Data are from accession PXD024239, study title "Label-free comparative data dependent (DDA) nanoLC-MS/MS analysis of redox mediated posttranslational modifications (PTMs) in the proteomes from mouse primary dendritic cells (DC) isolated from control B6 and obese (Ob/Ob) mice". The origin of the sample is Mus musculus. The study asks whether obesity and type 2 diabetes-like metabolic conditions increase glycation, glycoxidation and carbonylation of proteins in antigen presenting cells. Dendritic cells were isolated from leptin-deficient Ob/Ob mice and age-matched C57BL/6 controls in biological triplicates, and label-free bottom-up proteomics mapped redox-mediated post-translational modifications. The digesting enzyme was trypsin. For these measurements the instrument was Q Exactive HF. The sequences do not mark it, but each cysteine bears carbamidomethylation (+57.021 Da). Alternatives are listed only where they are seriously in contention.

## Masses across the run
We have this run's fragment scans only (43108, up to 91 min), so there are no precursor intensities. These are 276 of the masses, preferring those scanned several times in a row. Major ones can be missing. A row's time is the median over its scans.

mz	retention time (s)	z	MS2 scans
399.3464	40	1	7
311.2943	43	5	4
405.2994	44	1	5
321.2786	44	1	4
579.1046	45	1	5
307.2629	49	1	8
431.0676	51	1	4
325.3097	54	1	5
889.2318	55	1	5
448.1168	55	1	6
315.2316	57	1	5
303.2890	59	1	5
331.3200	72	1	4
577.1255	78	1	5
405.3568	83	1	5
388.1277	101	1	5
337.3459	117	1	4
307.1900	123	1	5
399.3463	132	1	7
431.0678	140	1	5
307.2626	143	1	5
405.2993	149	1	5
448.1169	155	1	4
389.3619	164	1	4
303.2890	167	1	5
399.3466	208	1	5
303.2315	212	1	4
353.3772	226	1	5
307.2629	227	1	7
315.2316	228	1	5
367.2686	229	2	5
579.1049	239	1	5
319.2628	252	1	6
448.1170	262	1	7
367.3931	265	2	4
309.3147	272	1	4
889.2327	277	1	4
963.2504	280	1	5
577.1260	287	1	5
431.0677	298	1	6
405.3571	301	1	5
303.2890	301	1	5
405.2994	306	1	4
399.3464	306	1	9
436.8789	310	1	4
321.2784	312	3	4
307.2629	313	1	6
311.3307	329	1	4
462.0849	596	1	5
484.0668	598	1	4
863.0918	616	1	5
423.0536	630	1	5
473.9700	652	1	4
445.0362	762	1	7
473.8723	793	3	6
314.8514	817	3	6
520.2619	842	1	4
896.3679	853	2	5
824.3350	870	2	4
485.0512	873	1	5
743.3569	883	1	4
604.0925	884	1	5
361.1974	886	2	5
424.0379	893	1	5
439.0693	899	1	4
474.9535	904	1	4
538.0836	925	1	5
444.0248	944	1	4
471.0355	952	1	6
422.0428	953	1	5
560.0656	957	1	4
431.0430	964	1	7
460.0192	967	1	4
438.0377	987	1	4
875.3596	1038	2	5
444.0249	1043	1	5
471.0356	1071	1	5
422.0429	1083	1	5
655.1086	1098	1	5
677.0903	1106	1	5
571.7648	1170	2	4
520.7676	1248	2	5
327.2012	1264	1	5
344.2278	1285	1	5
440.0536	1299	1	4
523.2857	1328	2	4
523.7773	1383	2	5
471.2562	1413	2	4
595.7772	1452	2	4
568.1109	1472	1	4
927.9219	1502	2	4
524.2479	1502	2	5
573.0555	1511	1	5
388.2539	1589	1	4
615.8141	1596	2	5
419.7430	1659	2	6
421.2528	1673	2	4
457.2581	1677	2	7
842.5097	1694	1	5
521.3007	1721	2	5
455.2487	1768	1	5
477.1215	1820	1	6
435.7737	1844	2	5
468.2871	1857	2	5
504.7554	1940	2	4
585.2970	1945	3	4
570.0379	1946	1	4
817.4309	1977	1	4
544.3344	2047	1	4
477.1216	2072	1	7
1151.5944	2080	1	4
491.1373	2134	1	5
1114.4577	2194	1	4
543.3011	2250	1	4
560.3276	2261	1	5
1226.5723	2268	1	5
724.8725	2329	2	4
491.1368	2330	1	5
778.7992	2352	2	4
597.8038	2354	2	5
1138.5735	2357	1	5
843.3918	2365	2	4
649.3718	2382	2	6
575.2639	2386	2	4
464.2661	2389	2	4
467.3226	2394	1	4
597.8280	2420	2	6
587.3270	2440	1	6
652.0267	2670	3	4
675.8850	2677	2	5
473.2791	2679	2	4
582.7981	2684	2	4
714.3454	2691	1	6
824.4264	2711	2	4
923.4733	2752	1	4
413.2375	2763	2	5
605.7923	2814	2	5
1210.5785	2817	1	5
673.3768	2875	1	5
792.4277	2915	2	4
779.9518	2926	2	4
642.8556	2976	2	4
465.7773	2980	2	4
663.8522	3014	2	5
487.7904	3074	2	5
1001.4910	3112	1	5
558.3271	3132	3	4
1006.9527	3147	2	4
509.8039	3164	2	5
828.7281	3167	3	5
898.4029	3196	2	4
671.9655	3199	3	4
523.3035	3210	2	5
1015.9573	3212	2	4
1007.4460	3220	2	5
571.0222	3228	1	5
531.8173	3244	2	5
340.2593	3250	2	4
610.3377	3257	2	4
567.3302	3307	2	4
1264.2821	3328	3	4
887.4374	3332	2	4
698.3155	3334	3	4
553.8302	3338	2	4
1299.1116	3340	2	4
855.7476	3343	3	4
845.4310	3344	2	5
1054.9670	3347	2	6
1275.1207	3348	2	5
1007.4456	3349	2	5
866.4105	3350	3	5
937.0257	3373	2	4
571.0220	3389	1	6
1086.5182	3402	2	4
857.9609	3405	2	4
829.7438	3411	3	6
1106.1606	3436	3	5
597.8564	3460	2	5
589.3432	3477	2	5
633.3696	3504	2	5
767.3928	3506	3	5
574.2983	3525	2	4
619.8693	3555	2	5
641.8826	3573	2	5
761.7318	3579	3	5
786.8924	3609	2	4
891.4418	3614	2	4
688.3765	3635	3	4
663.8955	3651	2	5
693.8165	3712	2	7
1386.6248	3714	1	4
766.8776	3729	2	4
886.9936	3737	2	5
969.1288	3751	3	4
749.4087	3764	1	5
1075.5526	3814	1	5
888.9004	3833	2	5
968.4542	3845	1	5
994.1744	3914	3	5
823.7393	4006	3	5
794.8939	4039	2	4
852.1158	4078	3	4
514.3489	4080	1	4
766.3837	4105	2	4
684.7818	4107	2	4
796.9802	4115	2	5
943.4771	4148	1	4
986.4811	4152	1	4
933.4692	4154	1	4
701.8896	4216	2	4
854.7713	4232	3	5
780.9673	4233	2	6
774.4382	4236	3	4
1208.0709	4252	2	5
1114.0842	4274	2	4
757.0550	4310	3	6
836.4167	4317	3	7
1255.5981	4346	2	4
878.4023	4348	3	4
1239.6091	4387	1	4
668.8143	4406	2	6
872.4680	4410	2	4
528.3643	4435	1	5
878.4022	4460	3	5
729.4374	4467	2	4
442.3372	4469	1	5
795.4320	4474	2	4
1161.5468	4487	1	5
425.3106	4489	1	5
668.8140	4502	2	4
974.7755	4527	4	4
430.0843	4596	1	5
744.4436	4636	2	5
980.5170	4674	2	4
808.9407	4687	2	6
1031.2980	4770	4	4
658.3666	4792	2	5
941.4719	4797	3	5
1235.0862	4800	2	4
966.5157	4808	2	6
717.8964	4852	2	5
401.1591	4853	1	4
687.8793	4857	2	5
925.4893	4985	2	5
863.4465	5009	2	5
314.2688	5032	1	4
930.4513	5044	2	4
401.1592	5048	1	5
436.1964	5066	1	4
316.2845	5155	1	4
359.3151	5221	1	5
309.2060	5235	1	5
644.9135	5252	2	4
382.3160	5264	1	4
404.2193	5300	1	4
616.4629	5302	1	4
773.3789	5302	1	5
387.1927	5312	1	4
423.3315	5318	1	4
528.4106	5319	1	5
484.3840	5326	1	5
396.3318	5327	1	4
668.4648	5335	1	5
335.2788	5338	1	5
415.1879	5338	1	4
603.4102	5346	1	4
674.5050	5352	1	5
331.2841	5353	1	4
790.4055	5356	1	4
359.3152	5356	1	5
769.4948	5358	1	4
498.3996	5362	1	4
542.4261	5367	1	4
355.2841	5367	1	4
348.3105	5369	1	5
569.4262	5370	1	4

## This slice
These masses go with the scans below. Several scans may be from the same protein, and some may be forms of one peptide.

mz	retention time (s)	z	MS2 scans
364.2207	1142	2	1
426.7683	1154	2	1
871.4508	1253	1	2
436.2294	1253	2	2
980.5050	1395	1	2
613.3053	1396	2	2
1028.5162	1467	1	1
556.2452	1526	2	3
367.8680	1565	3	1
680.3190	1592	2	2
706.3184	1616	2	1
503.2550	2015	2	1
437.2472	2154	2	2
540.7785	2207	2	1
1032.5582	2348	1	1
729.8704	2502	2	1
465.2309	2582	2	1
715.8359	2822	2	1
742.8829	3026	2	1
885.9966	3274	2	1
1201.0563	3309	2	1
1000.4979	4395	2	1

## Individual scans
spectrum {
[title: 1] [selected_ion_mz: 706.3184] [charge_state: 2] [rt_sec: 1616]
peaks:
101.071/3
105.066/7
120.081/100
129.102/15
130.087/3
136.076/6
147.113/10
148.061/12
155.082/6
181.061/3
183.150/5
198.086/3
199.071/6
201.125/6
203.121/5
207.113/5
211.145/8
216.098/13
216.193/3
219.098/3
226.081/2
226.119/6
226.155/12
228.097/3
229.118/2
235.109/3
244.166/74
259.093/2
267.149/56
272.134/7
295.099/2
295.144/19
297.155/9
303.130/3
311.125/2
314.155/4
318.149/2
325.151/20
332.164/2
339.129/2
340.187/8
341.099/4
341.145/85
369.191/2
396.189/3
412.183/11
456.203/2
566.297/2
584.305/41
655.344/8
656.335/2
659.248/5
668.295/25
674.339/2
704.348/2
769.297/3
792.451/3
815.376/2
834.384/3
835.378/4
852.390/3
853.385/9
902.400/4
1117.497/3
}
Annotation: 147.113 -> y1 +K; 244.166 -> y2 +P; 584.305 -> y6; 655.344 -> y7 +A; 815.376 -> y8 +C; 902.400 -> y9 +S; 1117.497 -> y11 +SQ; 295.144 -> b2 +FF; 129.102 -> y1-H2O; 130.087 -> y1-NH3; 226.155 -> y2-H2O; 566.297 -> y6-H2O; 267.149 -> a2; 155.082 -> int. PG; 198.086 -> int. SQ-H2O; 207.113 -> int. FS-CO; 216.098 -> int. SQ; 226.119 -> int. APG; 235.109 -> int. FS; 297.155 -> int. APGA; 303.130 -> int. SQS; 341.145 -> int. PGAD; 101.071 -> imm. Q; 120.081 -> imm. F
Candidates, best first:
1. FFSQSCAPGADPK (0.99)
From: Lactotransferrin (Ltf, P08071)

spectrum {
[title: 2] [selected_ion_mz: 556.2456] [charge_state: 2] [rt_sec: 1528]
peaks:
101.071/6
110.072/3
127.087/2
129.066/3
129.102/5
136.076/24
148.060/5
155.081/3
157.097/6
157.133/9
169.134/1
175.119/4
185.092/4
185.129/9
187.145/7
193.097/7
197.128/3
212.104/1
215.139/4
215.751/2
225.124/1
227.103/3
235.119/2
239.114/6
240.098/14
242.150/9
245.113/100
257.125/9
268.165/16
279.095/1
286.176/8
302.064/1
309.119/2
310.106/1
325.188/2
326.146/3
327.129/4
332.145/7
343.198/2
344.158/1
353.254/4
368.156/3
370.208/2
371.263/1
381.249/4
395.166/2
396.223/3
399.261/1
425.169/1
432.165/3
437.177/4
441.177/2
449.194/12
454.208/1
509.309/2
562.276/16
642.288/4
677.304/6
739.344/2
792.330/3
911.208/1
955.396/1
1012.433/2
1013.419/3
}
Annotation: 175.119 -> y1 +R; 449.194 -> y4 +GGC; 562.276 -> y5 +I; 677.304 -> y6 +D; 792.330 -> y7 +D; 955.396 -> y8 +Y; 157.097 -> b2 +VG; 432.165 -> y4-NH3; 129.102 -> a2; 136.076 -> imm. Y
Candidates, best first:
1. VGYDDIGGCR (0.99)
From: Transitional endoplasmic reticulum ATPase (Vcp, Q01853)

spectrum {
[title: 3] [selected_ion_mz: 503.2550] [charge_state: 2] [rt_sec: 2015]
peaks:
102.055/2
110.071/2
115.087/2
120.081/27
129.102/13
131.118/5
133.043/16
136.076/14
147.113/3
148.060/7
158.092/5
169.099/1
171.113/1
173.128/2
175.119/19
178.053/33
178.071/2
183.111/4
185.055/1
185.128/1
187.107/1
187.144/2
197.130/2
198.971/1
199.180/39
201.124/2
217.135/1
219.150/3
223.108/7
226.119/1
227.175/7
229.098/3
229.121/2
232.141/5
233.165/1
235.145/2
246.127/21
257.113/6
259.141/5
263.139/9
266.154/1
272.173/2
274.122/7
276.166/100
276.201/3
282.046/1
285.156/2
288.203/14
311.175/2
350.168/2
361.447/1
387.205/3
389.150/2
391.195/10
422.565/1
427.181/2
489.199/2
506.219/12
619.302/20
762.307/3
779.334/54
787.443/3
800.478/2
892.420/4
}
Annotation: 175.119 -> y1 +R; 276.166 -> y2 +T; 391.195 -> y3 +D; 506.219 -> y4 +D; 619.302 -> y5 +L; 779.334 -> y6 +C; 892.420 -> y7 +L; 227.175 -> b2 +LL; 387.205 -> b3 +C; 158.092 -> y1-NH3; 259.141 -> y2-NH3; 762.307 -> y6-NH3; 199.180 -> a2; 246.127 -> int. LC-CO; 274.122 -> int. LC; 389.150 -> int. CLD; 133.043 -> imm. C(cam)
Candidates, best first:
1. LLCLDDTR (0.99)
From: Lactotransferrin (Ltf, P08071)

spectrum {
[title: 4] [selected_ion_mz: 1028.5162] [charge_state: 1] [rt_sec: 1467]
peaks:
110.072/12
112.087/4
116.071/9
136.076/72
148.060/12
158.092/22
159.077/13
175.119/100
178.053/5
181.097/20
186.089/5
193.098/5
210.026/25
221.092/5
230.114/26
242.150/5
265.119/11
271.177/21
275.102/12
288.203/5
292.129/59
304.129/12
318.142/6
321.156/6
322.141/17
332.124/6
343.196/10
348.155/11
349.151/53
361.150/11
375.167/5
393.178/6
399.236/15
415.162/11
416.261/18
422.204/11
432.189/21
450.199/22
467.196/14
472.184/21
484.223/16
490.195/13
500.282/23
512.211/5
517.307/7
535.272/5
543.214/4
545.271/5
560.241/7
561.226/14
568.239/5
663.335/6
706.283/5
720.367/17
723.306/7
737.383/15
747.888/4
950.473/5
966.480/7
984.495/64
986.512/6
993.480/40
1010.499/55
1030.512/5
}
Annotation: 175.119 -> y1 +R; 288.203 -> y2 +L; 416.261 -> y4 +GA; 517.307 -> y5 +T; 292.129 -> b2 +YQ; 349.151 -> b3 +G; 512.211 -> b4 +Y; 399.236 -> y4-NH3; 500.282 -> y5-NH3; 720.367 -> y7-NH3; 723.306 -> b7-H2O; 321.156 -> a3; 1010.499 -> precursor-H2O; 158.092 -> int. QG-CO; 159.077 -> int. TG; 186.089 -> int. QG; 193.098 -> int. GY-CO; 221.092 -> int. GY; 230.114 -> int. TGA; 242.150 -> int. GAL; 265.119 -> int. YT; 304.129 -> int. GYT-H2O; 322.141 -> int. GYT; 343.196 -> int. TGAL; 393.178 -> int. YTGA; 450.199 -> int. QGYT; 112.087 -> imm. R-NH3; 136.076 -> imm. Y
Candidates, best first:
1. YQGYTGALR (0.99)
From: Lactotransferrin (Ltf, P08071)

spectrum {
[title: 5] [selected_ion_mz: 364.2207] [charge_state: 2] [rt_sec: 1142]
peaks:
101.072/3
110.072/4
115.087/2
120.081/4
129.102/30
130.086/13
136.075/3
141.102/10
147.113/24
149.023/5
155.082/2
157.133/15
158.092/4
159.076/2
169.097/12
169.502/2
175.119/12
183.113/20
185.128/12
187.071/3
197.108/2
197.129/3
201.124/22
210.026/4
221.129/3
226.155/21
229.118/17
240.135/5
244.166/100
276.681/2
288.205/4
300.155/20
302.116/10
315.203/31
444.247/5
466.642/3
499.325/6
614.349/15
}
Annotation: 147.113 -> y1 +K; 244.166 -> y2 +P; 315.203 -> y3 +A; 499.325 -> y5 +AI; 614.349 -> y6 +D; 229.118 -> b2 +LD; 300.155 -> b3 +A; 129.102 -> y1-H2O; 130.086 -> y1-NH3; 226.155 -> y2-H2O; 201.124 -> a2; 141.102 -> int. AP-CO; 157.133 -> int. AI-CO; 159.076 -> int. DA-CO; 169.097 -> int. AP; 185.128 -> int. AI; 187.071 -> int. DA
Candidates, best first:
1. LDAIAPK (0.99)
From: Transitional endoplasmic reticulum ATPase (Vcp, Q01853)

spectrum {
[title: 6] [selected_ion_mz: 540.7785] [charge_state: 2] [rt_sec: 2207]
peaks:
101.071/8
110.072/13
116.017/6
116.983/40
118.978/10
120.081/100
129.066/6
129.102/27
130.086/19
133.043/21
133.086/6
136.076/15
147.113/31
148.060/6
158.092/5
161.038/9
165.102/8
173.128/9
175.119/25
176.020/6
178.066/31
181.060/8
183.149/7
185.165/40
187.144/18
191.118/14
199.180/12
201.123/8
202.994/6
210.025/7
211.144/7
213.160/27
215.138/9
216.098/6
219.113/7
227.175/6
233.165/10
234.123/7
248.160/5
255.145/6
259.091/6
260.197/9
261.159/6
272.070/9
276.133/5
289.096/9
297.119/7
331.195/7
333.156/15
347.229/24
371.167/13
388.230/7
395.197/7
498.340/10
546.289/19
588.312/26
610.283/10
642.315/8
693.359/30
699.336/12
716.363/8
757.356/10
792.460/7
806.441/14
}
Annotation: 147.113 -> y1 +K; 260.197 -> y2 +I; 347.229 -> y3 +S; 792.460 -> y7; 289.096 -> b2 +CQ; 129.102 -> y1-H2O; 130.086 -> y1-NH3; 272.070 -> b2-NH3; 133.043 -> a1; 333.156 -> int. ANF; 101.071 -> imm. Q; 120.081 -> imm. F
Candidates, best first:
1. CQANFISIK (0.98)
From: Transitional endoplasmic reticulum ATPase (Vcp, Q01853)

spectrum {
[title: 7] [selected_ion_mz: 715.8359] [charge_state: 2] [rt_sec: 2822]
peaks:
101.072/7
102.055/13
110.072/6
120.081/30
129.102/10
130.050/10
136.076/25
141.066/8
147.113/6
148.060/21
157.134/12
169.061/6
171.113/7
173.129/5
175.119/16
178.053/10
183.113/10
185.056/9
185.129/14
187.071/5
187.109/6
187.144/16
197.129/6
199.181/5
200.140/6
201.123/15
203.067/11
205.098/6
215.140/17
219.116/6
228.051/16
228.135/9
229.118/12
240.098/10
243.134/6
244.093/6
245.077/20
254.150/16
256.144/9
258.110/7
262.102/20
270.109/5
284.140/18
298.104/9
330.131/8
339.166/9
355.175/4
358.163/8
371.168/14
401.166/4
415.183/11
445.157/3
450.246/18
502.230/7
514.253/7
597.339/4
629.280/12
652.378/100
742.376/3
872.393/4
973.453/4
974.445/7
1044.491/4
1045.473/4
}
Annotation: 148.060 -> y1 +E; 262.102 -> y2 +N; 185.129 -> b2 +LA; 415.183 -> b4 +DD; 514.253 -> b5 +V; 629.280 -> b6 +D; 130.050 -> y1-H2O; 244.093 -> y2-H2O; 245.077 -> y2-NH3; 157.134 -> a2; 101.072 -> imm. Q; 102.055 -> imm. E
Candidates, best first:
1. LADDVDLEQVANE (0.99)
From: Transitional endoplasmic reticulum ATPase (Vcp, Q01853)

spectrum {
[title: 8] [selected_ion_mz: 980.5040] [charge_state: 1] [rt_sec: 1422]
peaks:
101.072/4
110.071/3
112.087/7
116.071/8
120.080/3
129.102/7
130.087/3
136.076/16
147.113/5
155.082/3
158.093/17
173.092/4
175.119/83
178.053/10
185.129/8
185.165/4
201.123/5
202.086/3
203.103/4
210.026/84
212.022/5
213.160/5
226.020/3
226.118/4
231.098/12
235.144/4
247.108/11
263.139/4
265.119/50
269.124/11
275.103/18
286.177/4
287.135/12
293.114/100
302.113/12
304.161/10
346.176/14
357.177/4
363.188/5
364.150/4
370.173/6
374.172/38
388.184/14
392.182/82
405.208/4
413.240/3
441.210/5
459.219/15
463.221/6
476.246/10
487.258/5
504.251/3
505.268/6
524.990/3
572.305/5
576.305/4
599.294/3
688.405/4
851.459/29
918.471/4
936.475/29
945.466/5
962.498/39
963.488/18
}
Annotation: 175.119 -> y1 +R; 304.161 -> y2 +E; 405.208 -> y3 +T; 476.246 -> y4 +A; 688.405 -> y6 +VI; 851.459 -> y7 +Y; 293.114 -> b2 +EY; 392.182 -> b3 +V; 505.268 -> b4 +I; 576.305 -> b5 +A; 459.219 -> y4-NH3; 572.305 -> y5-NH3; 487.258 -> b4-H2O; 265.119 -> a2; 962.498 -> precursor-H2O; 963.488 -> precursor-NH3; 155.082 -> int. AT-H2O; 173.092 -> int. AT; 185.129 -> int. IA; 185.165 -> int. VI-CO; 203.103 -> int. TE-CO; 213.160 -> int. VI; 231.098 -> int. TE; 235.144 -> int. YV-CO; 263.139 -> int. YV; 286.177 -> int. IAT; 112.087 -> imm. R-NH3; 136.076 -> imm. Y
Candidates, best first:
1. EYVIATER (0.99)
From: Lactotransferrin (Ltf, P08071)

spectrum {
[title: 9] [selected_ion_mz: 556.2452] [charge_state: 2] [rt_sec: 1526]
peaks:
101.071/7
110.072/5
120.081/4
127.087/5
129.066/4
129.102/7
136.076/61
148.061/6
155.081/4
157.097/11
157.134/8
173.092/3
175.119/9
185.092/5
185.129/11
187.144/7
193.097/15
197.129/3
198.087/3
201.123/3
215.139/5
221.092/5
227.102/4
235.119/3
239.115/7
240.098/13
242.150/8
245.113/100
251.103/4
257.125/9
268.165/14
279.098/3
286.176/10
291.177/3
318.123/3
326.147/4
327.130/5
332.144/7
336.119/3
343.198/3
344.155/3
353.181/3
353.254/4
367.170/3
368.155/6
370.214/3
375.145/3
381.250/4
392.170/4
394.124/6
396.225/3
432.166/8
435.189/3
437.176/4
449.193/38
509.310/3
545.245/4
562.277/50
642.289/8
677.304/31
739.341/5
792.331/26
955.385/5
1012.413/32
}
Same precursor as scan 2 and at about the same time. Recurring here: scan 2's b2, y1, y4, y5, y6, y7 and y8.
Annotation: 175.119 -> y1 +R; 392.170 -> y3 +GC; 449.193 -> y4 +G; 562.277 -> y5 +I; 677.304 -> y6 +D; 792.331 -> y7 +D; 955.385 -> y8 +Y; 1012.413 -> y9 +G; 157.097 -> b2 +VG; 435.189 -> b4 +YD; 318.123 -> y2-NH3; 375.145 -> y3-NH3; 432.166 -> y4-NH3; 545.245 -> y5-NH3; 129.102 -> a2; 193.097 -> int. GY-CO; 221.092 -> int. GY; 251.103 -> int. YD-CO; 279.098 -> int. YD; 336.119 -> int. GYD; 394.124 -> int. YDD; 136.076 -> imm. Y
Candidates, best first:
1. VGYDDIGGCR (0.99)
From: Transitional endoplasmic reticulum ATPase (Vcp, Q01853)

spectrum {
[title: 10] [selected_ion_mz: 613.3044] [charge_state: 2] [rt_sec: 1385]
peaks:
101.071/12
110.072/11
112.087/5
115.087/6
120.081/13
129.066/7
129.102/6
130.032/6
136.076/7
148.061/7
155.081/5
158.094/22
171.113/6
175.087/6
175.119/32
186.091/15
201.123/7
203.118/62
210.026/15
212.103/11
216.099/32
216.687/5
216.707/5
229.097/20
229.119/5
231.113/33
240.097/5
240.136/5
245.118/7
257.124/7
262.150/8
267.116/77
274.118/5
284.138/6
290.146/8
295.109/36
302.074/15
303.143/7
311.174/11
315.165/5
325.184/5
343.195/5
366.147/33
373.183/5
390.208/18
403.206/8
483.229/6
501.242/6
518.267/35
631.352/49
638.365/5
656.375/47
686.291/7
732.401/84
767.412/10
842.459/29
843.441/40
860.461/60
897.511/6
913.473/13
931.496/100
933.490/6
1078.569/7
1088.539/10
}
Annotation: 175.119 -> y1 +R; 262.150 -> y2 +S; 390.208 -> y3 +Q; 518.267 -> y4 +Q; 631.352 -> y5 +L; 732.401 -> y6 +T; 860.461 -> y7 +Q; 931.496 -> y8 +A; 1078.569 -> y9 +F; 295.109 -> b2 +M[Oxidation]F; 366.147 -> b3 +A; 158.094 -> y1-NH3; 373.183 -> y3-NH3; 501.242 -> y4-NH3; 843.441 -> y7-NH3; 231.113 -> b2-CH4SO; 267.116 -> a2; 216.099 -> int. QS; 257.124 -> int. QQ; 325.184 -> int. QTL-H2O; 343.195 -> int. QTL; 101.071 -> imm. Q; 112.087 -> imm. R-NH3; 120.081 -> imm. F
Candidates, best first:
1. M[Oxidation]FAQTLQQSR (0.99)
From: Transitional endoplasmic reticulum ATPase (Vcp, Q01853)

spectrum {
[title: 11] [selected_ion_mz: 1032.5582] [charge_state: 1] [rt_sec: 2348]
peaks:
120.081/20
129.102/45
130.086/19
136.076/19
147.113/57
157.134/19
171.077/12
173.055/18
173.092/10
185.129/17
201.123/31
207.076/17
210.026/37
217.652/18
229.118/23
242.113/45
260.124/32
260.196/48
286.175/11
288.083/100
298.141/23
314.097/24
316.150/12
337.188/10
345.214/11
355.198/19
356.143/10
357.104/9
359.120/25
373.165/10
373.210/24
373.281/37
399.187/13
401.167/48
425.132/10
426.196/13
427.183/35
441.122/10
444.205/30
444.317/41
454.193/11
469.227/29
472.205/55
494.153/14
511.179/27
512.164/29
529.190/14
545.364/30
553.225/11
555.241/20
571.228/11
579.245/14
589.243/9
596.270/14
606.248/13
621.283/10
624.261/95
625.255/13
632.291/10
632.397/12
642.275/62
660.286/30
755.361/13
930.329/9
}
Annotation: 147.113 -> y1 +K; 260.196 -> y2 +L; 373.281 -> y3 +I; 444.317 -> y4 +A; 545.364 -> y5 +T; 632.397 -> y6 +S; 173.055 -> b2 +GD; 288.083 -> b3 +D; 401.167 -> b4 +L; 589.243 -> b6 +ST; 660.286 -> b7 +A; 129.102 -> y1-H2O; 571.228 -> b6-H2O; 642.275 -> b7-H2O; 755.361 -> b8-H2O; 632.291 -> a7; 242.113 -> int. STA-H2O; 260.124 -> int. STA; 286.175 -> int. TAI; 298.141 -> int. DLS-H2O; 316.150 -> int. DLS; 373.210 -> int. LSTA
Candidates, best first:
1. GDDLSTAILK (0.99)
From: Transitional endoplasmic reticulum ATPase (Vcp, Q01853)

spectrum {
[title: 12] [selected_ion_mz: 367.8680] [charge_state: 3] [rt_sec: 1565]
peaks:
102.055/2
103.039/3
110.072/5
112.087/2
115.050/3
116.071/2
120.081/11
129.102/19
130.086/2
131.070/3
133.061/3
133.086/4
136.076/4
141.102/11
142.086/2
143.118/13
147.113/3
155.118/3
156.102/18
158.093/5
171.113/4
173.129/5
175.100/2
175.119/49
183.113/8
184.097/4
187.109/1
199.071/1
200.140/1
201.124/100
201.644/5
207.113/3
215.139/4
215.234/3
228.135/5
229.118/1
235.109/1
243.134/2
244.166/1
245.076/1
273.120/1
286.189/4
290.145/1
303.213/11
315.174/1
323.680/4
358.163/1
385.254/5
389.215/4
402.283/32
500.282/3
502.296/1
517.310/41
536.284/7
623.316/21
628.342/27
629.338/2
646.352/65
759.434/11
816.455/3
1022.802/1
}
Annotation: 175.119 -> y1 +R; 303.213 -> y2 +K; 402.283 -> y3 +V; 201.644 -> y3++; 517.310 -> y4 +D; 646.352 -> y5 +E; 323.680 -> y5++; 759.434 -> y6 +L; 816.455 -> y7 +G; 229.118 -> b2 +DI; 158.093 -> y1-NH3; 286.189 -> y2-NH3; 385.254 -> y3-NH3; 500.282 -> y4-NH3; 628.342 -> y5-H2O; 201.124 -> a2; 115.050 -> int. GG; 143.118 -> int. IG-CO; 171.113 -> int. IG; 215.139 -> int. LE-CO; 228.135 -> int. IGG; 243.134 -> int. LE; 245.076 -> int. ED; 358.163 -> int. LED; 102.055 -> imm. E; 112.087 -> imm. R-NH3
Candidates, best first:
1. DIGGLEDVKR (0.99)
From: Transitional endoplasmic reticulum ATPase (Vcp, Q01853)

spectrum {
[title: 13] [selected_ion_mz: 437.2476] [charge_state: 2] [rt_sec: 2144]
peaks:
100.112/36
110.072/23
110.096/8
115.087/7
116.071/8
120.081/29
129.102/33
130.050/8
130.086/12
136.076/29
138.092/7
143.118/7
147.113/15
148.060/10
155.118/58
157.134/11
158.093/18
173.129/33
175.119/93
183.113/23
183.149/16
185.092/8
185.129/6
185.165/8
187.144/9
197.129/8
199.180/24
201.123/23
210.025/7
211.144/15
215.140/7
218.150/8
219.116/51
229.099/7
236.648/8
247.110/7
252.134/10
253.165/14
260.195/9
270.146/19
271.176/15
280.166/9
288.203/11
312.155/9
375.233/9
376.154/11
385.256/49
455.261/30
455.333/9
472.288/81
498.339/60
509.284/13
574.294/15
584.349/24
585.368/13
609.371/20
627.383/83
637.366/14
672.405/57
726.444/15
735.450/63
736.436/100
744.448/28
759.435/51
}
Annotation: 175.119 -> y1 +R; 288.203 -> y2 +L; 385.256 -> y3 +P; 498.339 -> y4 +L; 627.383 -> y5 +E; 726.444 -> y6 +V; 247.110 -> b2 +M[Oxidation]V; 376.154 -> b3 +E; 158.093 -> y1-NH3; 271.176 -> y2-NH3; 609.371 -> y5-H2O; 183.113 -> b2-CH4SO; 229.099 -> b2-H2O; 312.155 -> b3-CH4SO; 219.116 -> a2
Candidates, best first:
1. M[Oxidation]VELPLR (0.99)
From: Transitional endoplasmic reticulum ATPase (Vcp, Q01853)

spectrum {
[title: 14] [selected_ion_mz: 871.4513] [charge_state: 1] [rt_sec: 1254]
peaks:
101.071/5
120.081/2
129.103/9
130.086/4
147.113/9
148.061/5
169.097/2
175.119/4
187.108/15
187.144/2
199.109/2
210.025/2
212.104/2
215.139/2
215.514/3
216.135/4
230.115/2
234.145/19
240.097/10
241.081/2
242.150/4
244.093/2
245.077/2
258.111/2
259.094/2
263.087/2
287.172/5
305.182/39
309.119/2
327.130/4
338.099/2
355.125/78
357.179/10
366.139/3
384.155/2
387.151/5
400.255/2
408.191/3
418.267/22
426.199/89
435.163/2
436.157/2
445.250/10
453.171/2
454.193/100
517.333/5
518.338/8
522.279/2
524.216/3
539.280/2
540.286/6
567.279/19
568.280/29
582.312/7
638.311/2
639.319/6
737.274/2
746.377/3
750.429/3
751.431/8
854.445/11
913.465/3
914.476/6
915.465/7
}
Annotation: 147.113 -> y1 +K; 234.145 -> y2 +S; 305.182 -> y3 +A; 418.267 -> y4 +I; 517.333 -> y5 +V; 240.097 -> b2 +[Gln->pyro-Glu]-QQ; 355.125 -> b3 +D; 454.193 -> b4 +V; 567.279 -> b5 +I; 638.311 -> b6 +A; 129.103 -> y1-H2O; 216.135 -> y2-H2O; 287.172 -> y3-H2O; 400.255 -> y4-H2O; 212.104 -> a2; 327.130 -> a3; 426.199 -> a4; 539.280 -> a5; 244.093 -> int. QD; 101.071 -> imm. Q
Candidates, best first:
1. [Gln->pyro-Glu]-QQDVIASK (0.99)
From: Lactotransferrin (Ltf, P08071)

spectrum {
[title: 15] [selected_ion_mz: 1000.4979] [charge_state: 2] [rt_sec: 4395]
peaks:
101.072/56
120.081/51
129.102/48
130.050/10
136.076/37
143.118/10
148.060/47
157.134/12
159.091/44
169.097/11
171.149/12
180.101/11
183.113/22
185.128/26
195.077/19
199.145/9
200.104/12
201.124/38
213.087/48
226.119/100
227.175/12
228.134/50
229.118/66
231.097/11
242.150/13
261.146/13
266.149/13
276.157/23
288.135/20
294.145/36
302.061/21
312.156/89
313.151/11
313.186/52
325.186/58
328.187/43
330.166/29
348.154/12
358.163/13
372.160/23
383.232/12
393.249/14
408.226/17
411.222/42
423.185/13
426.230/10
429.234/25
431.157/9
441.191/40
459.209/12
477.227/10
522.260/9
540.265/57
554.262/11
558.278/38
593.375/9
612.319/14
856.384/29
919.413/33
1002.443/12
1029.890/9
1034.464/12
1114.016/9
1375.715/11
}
Annotation: 148.060 -> y1 +E; 261.146 -> y2 +L; 231.097 -> b2 +ET; 330.166 -> b3 +V; 429.234 -> b4 +V; 558.278 -> b5 +E; 130.050 -> y1-H2O; 213.087 -> b2-H2O; 312.156 -> b3-H2O; 411.222 -> b4-H2O; 540.265 -> b5-H2O; 228.134 -> int. IGG; 325.186 -> int. VPQ; 328.187 -> int. VVE; 358.163 -> int. EDI; 431.157 -> int. WED; 101.072 -> imm. Q; 159.091 -> imm. W
Candidates, best first:
1. ETVVEVPQVTWEDIGGLE (0.90)
From: Transitional endoplasmic reticulum ATPase (Vcp, Q01853)

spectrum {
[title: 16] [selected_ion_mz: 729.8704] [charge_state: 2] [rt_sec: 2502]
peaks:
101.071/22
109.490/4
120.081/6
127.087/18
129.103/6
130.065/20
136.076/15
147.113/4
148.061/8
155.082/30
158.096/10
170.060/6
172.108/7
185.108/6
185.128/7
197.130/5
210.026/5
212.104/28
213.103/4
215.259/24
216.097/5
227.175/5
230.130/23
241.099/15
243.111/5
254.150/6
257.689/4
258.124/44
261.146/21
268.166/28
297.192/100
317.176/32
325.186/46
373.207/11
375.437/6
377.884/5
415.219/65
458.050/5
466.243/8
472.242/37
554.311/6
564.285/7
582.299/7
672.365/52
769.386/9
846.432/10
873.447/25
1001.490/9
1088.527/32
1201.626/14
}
Annotation: 148.061 -> y1 +E; 672.365 -> y6; 873.447 -> y8 +SN; 1001.490 -> y9 +Q; 1088.527 -> y10 +S; 1201.626 -> y11 +L; 258.124 -> b2 +WA; 769.386 -> y7-NH3; 230.130 -> a2; 101.071 -> imm. Q
Candidates, best first:
1. WALSQSNPSALRE (0.99)
From: Transitional endoplasmic reticulum ATPase (Vcp, Q01853)

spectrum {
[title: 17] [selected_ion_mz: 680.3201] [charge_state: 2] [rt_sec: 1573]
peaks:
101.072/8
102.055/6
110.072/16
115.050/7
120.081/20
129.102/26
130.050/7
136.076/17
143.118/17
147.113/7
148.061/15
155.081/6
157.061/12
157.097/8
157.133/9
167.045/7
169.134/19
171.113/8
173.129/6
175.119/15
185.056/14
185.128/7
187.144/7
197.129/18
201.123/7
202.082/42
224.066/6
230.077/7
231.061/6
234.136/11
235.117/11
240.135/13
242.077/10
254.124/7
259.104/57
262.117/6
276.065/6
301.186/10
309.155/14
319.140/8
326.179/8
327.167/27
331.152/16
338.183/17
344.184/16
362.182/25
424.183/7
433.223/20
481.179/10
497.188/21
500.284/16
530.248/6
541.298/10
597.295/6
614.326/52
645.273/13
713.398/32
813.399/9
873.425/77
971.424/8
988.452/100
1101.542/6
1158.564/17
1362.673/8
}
Annotation: 148.061 -> y1 +E; 344.184 -> y3 +PV; 500.284 -> y4 +R; 614.326 -> y5 +N; 713.398 -> y6 +V; 873.425 -> y7 +C; 988.452 -> y8 +D; 1101.542 -> y9 +L; 1158.564 -> y10 +G; 202.082 -> b2 +SN; 259.104 -> b3 +G; 130.050 -> y1-H2O; 597.295 -> y5-NH3; 971.424 -> y8-NH3; 185.056 -> b2-NH3; 242.077 -> b3-NH3; 143.118 -> int. GL-CO; 169.134 -> int. PV-CO; 171.113 -> int. GL; 197.129 -> int. PV; 276.065 -> int. DC; 530.248 -> int. CVNR; 102.055 -> imm. E
Candidates, best first:
1. SNGLDCVNRPVE (0.99)
From: Lactotransferrin (Ltf, P08071)

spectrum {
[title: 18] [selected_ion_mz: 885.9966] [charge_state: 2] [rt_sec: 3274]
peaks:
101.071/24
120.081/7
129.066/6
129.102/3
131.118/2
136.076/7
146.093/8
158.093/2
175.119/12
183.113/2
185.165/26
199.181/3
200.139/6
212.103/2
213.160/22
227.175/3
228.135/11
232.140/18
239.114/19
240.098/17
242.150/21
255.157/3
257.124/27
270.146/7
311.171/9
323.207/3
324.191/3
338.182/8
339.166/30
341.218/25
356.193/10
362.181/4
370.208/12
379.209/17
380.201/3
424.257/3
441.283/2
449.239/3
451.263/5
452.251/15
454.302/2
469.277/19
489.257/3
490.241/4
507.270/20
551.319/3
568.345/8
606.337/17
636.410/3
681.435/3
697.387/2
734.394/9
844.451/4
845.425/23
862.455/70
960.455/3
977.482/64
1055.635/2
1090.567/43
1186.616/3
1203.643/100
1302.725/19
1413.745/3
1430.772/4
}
Annotation: 175.119 -> y1 +R; 232.140 -> y2 +G; 379.209 -> y3 +F; 507.270 -> y4 +Q; 606.337 -> y5 +V; 734.394 -> y6 +Q; 862.455 -> y7 +Q; 977.482 -> y8 +D; 1090.567 -> y9 +L; 1203.643 -> y10 +L; 1302.725 -> y11 +V; 1430.772 -> y12 +Q; 213.160 -> b2 +VL; 341.218 -> b3 +Q; 469.277 -> b4 +Q; 568.345 -> b5 +V; 681.435 -> b6 +L; 158.093 -> y1-NH3; 362.181 -> y3-NH3; 489.257 -> y4-H2O; 490.241 -> y4-NH3; 845.425 -> y7-NH3; 960.455 -> y8-NH3; 1186.616 -> y10-NH3; 1413.745 -> y12-NH3; 323.207 -> b3-H2O; 324.191 -> b3-NH3; 451.263 -> b4-H2O; 452.251 -> b4-NH3; 551.319 -> b5-NH3; 185.165 -> a2; 441.283 -> a4; 199.181 -> int. LL-CO; 200.139 -> int. QV-CO; 227.175 -> int. LL; 228.135 -> int. QV; 242.150 -> int. LQ; 257.124 -> int. QQ; 356.193 -> int. QQV; 370.208 -> int. LQQ; 454.302 -> int. QVLL; 101.071 -> imm. Q; 120.081 -> imm. F
Candidates, best first:
1. VLQQVLLDQQVQFGR (0.99)
From: Lactotransferrin (Ltf, P08071)

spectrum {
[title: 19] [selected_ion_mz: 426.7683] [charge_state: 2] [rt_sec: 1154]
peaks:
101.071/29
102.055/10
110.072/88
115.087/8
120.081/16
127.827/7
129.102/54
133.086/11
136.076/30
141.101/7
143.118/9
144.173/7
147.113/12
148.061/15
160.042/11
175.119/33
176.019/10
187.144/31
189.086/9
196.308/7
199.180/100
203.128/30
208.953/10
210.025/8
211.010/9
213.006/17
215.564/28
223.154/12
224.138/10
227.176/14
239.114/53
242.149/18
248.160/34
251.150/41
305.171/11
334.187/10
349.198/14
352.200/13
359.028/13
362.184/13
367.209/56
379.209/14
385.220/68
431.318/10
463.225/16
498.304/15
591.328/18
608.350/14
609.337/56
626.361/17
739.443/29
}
Annotation: 147.113 -> y1 +K; 248.160 -> y2 +T; 385.220 -> y3 +H; 498.304 -> y4 +I; 626.361 -> y5 +Q; 739.443 -> y6 +L; 227.176 -> b2 +IL; 129.102 -> y1-H2O; 367.209 -> y3-H2O; 608.350 -> y5-H2O; 609.337 -> y5-NH3; 305.171 -> y5-NH3++; 199.180 -> a2; 223.154 -> int. IH-CO; 239.114 -> int. HT; 242.149 -> int. LQ; 251.150 -> int. IH; 334.187 -> int. IHT-H2O; 352.200 -> int. IHT; 379.209 -> int. QIH; 101.071 -> imm. Q; 110.072 -> imm. H
Candidates, best first:
1. ILQIHTK (0.99)
From: Transitional endoplasmic reticulum ATPase (Vcp, Q01853)

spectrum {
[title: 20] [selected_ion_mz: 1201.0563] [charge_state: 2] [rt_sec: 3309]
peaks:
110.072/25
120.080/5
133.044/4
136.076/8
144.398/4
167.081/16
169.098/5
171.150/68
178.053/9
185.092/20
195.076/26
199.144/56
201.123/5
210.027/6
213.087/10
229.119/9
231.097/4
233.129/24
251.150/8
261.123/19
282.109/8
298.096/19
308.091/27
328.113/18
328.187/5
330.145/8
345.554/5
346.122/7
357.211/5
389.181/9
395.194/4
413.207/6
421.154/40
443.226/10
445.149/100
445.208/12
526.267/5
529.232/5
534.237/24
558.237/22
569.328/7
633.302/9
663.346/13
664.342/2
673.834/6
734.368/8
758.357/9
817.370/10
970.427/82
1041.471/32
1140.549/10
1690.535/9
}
Annotation: 308.091 -> y2 +CE; 445.149 -> y3 +H; 558.237 -> y4 +I; 758.357 -> y6 +TV; 970.427 -> y8 +PD; 1041.471 -> y9 +A; 1140.549 -> y10 +V; 199.144 -> b2 +VV; 328.187 -> b3 +E; 171.150 -> a2; 167.081 -> int. PS-H2O; 169.098 -> int. AP; 185.092 -> int. PS; 201.123 -> int. TV; 213.087 -> int. DP; 229.119 -> int. VE; 231.097 -> int. ET; 233.129 -> int. PY-CO; 251.150 -> int. IH; 261.123 -> int. PY; 298.096 -> int. HC; 328.113 -> int. ETD-H2O; 346.122 -> int. ETD; 413.207 -> int. PDTV; 421.154 -> int. PYC; 445.208 -> int. PSPY; 534.237 -> int. PYCI; 663.346 -> int. PDTVIH; 110.072 -> imm. H; 133.044 -> imm. C(cam); 136.076 -> imm. Y
Candidates, best first:
1. VVETDPSPYCIVAPDTVIHCE (0.90)
From: Transitional endoplasmic reticulum ATPase (Vcp, Q01853)

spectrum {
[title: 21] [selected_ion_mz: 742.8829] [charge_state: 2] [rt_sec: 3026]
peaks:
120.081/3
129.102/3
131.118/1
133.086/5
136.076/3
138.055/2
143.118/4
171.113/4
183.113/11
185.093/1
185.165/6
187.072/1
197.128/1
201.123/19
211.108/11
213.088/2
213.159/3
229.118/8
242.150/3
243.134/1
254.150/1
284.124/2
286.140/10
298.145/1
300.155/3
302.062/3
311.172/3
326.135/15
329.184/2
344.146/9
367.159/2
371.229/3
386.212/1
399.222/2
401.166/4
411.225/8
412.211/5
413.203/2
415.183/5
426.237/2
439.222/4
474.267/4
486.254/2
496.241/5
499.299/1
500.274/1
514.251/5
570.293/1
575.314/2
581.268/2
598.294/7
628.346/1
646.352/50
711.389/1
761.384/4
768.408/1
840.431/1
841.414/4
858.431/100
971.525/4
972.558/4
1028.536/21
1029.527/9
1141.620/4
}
Annotation: 474.267 -> y4; 575.314 -> y5 +T; 646.352 -> y6 +A; 761.384 -> y7 +D; 858.431 -> y8 +P; 971.525 -> y9 +I; 1028.536 -> y10 +G; 1141.620 -> y11 +I; 229.118 -> b2 +EV; 344.146 -> b3 +D; 514.251 -> b5 +IG; 243.134 -> y2-H2O; 628.346 -> y6-H2O; 211.108 -> b2-H2O; 326.135 -> b3-H2O; 439.222 -> b4-H2O; 496.241 -> b5-H2O; 201.123 -> a2; 486.254 -> a5; 143.118 -> int. IG-CO; 171.113 -> int. IG; 185.093 -> int. PD-CO; 187.072 -> int. DA; 213.088 -> int. PD; 284.124 -> int. PDA; 286.140 -> int. DIG; 386.212 -> int. ATGR; 399.222 -> int. DIGI; 598.294 -> int. PDATGR
Candidates, best first:
1. EVDIGIPDATGRLE (0.99)
From: Transitional endoplasmic reticulum ATPase (Vcp, Q01853)

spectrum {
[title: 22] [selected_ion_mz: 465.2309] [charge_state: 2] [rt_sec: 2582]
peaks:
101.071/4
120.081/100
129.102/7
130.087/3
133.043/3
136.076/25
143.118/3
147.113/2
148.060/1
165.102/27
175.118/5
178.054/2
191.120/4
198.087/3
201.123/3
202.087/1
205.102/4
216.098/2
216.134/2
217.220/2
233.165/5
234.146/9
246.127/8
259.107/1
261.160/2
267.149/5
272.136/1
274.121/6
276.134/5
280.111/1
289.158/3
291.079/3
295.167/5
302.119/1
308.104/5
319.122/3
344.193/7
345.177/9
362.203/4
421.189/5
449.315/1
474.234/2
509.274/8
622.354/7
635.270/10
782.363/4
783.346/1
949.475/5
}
Annotation: 147.113 -> y1 +K; 234.146 -> y2 +S; 362.203 -> y3 +Q; 509.274 -> y4 +F; 622.354 -> y5 +L; 308.104 -> b2 +FC; 421.189 -> b3 +L; 783.346 -> b6 +FQS; 129.102 -> y1-H2O; 130.087 -> y1-NH3; 216.134 -> y2-H2O; 344.193 -> y3-H2O; 345.177 -> y3-NH3; 280.111 -> a2; 198.087 -> int. QS-H2O; 216.098 -> int. QS; 233.165 -> int. LF-CO; 246.127 -> int. CL-CO; 261.160 -> int. LF; 274.121 -> int. CL; 276.134 -> int. FQ; 101.071 -> imm. Q; 120.081 -> imm. F; 133.043 -> imm. C(cam)
Candidates, best first:
1. FCLFQSK (0.98)
From: Lactotransferrin (Ltf, P08071)

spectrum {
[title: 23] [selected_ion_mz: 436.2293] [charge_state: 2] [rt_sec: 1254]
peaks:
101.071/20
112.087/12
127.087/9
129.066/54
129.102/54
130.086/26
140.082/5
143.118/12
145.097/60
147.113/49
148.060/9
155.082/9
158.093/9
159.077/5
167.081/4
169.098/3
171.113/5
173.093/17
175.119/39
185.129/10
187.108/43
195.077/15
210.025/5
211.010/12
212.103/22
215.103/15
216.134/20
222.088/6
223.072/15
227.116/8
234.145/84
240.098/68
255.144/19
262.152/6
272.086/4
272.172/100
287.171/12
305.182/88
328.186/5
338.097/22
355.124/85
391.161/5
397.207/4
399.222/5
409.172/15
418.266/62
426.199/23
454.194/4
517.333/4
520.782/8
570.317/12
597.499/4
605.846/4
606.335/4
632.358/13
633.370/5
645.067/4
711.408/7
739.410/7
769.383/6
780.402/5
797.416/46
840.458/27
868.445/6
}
The same neutral mass as scan 14, in a different charge state and at about the same time. Recurring here: scan 14's b2, b3, b4, y1, y2, y3, y4 and y5.
Annotation: 147.113 -> y1 +K; 234.145 -> y2 +S; 305.182 -> y3 +A; 418.266 -> y4 +I; 517.333 -> y5 +V; 632.358 -> y6 +D; 240.098 -> b2 +[Gln->pyro-Glu]-QQ; 355.124 -> b3 +D; 454.194 -> b4 +V; 129.102 -> y1-H2O; 130.086 -> y1-NH3; 216.134 -> y2-H2O; 287.171 -> y3-H2O; 222.088 -> b2-H2O; 223.072 -> b2-NH3; 338.097 -> b3-NH3; 212.103 -> a2; 426.199 -> a4; 159.077 -> int. AS; 185.129 -> int. IA; 187.108 -> int. DV-CO; 215.103 -> int. DV; 328.186 -> int. DVI; 399.222 -> int. DVIA; 101.071 -> imm. Q
Candidates, best first:
1. [Gln->pyro-Glu]-QQDVIASK (0.99)
From: Lactotransferrin (Ltf, P08071)

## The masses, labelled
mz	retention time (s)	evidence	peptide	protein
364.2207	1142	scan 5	LDAIAPK	Vcp
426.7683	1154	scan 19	ILQIHTK	Vcp
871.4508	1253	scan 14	[Gln->pyro-Glu]-QQDVIASK	Ltf
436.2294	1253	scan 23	[Gln->pyro-Glu]-QQDVIASK	Ltf
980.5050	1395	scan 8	EYVIATER	Ltf
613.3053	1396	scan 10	M[Oxidation]FAQTLQQSR	Vcp
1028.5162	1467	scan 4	YQGYTGALR	Ltf
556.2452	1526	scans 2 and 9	VGYDDIGGCR	Vcp
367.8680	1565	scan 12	DIGGLEDVKR	Vcp
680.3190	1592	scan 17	SNGLDCVNRPVE	Ltf
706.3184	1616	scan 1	FFSQSCAPGADPK	Ltf
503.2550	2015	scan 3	LLCLDDTR	Ltf
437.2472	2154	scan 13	M[Oxidation]VELPLR	Vcp
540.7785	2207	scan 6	CQANFISIK	Vcp
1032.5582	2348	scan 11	GDDLSTAILK	Vcp
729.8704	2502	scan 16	WALSQSNPSALRE	Vcp
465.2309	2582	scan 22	FCLFQSK	Ltf
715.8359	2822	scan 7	LADDVDLEQVANE	Vcp
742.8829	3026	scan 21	EVDIGIPDATGRLE	Vcp
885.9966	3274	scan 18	VLQQVLLDQQVQFGR	Ltf
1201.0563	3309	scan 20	VVETDPSPYCIVAPDTVIHCE	Vcp
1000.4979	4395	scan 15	ETVVEVPQVTWEDIGGLE	Vcp

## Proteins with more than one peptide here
- Scans 1, 3, 4, 8, 14, 17, 18, 22 and 23: 8 peptides of Lactotransferrin (Ltf, P08071). These scans cover residues 353-360, 438-449, 504-516, 541-549, 589-596, 624-638, 647-653 and 682-689 of its 707 residues.
- Scans 2, 5, 6, 7, 9, 10, 11, 12, 13, 15, 16, 19, 20 and 21: 13 peptides of Transitional endoplasmic reticulum ATPase (Vcp, Q01853). These scans cover residues 9-18, 165-185, 201-210, 219-225, 306-312, 366-386, 390-402, 454-487, 535-543 and 757-766 of its 806 residues.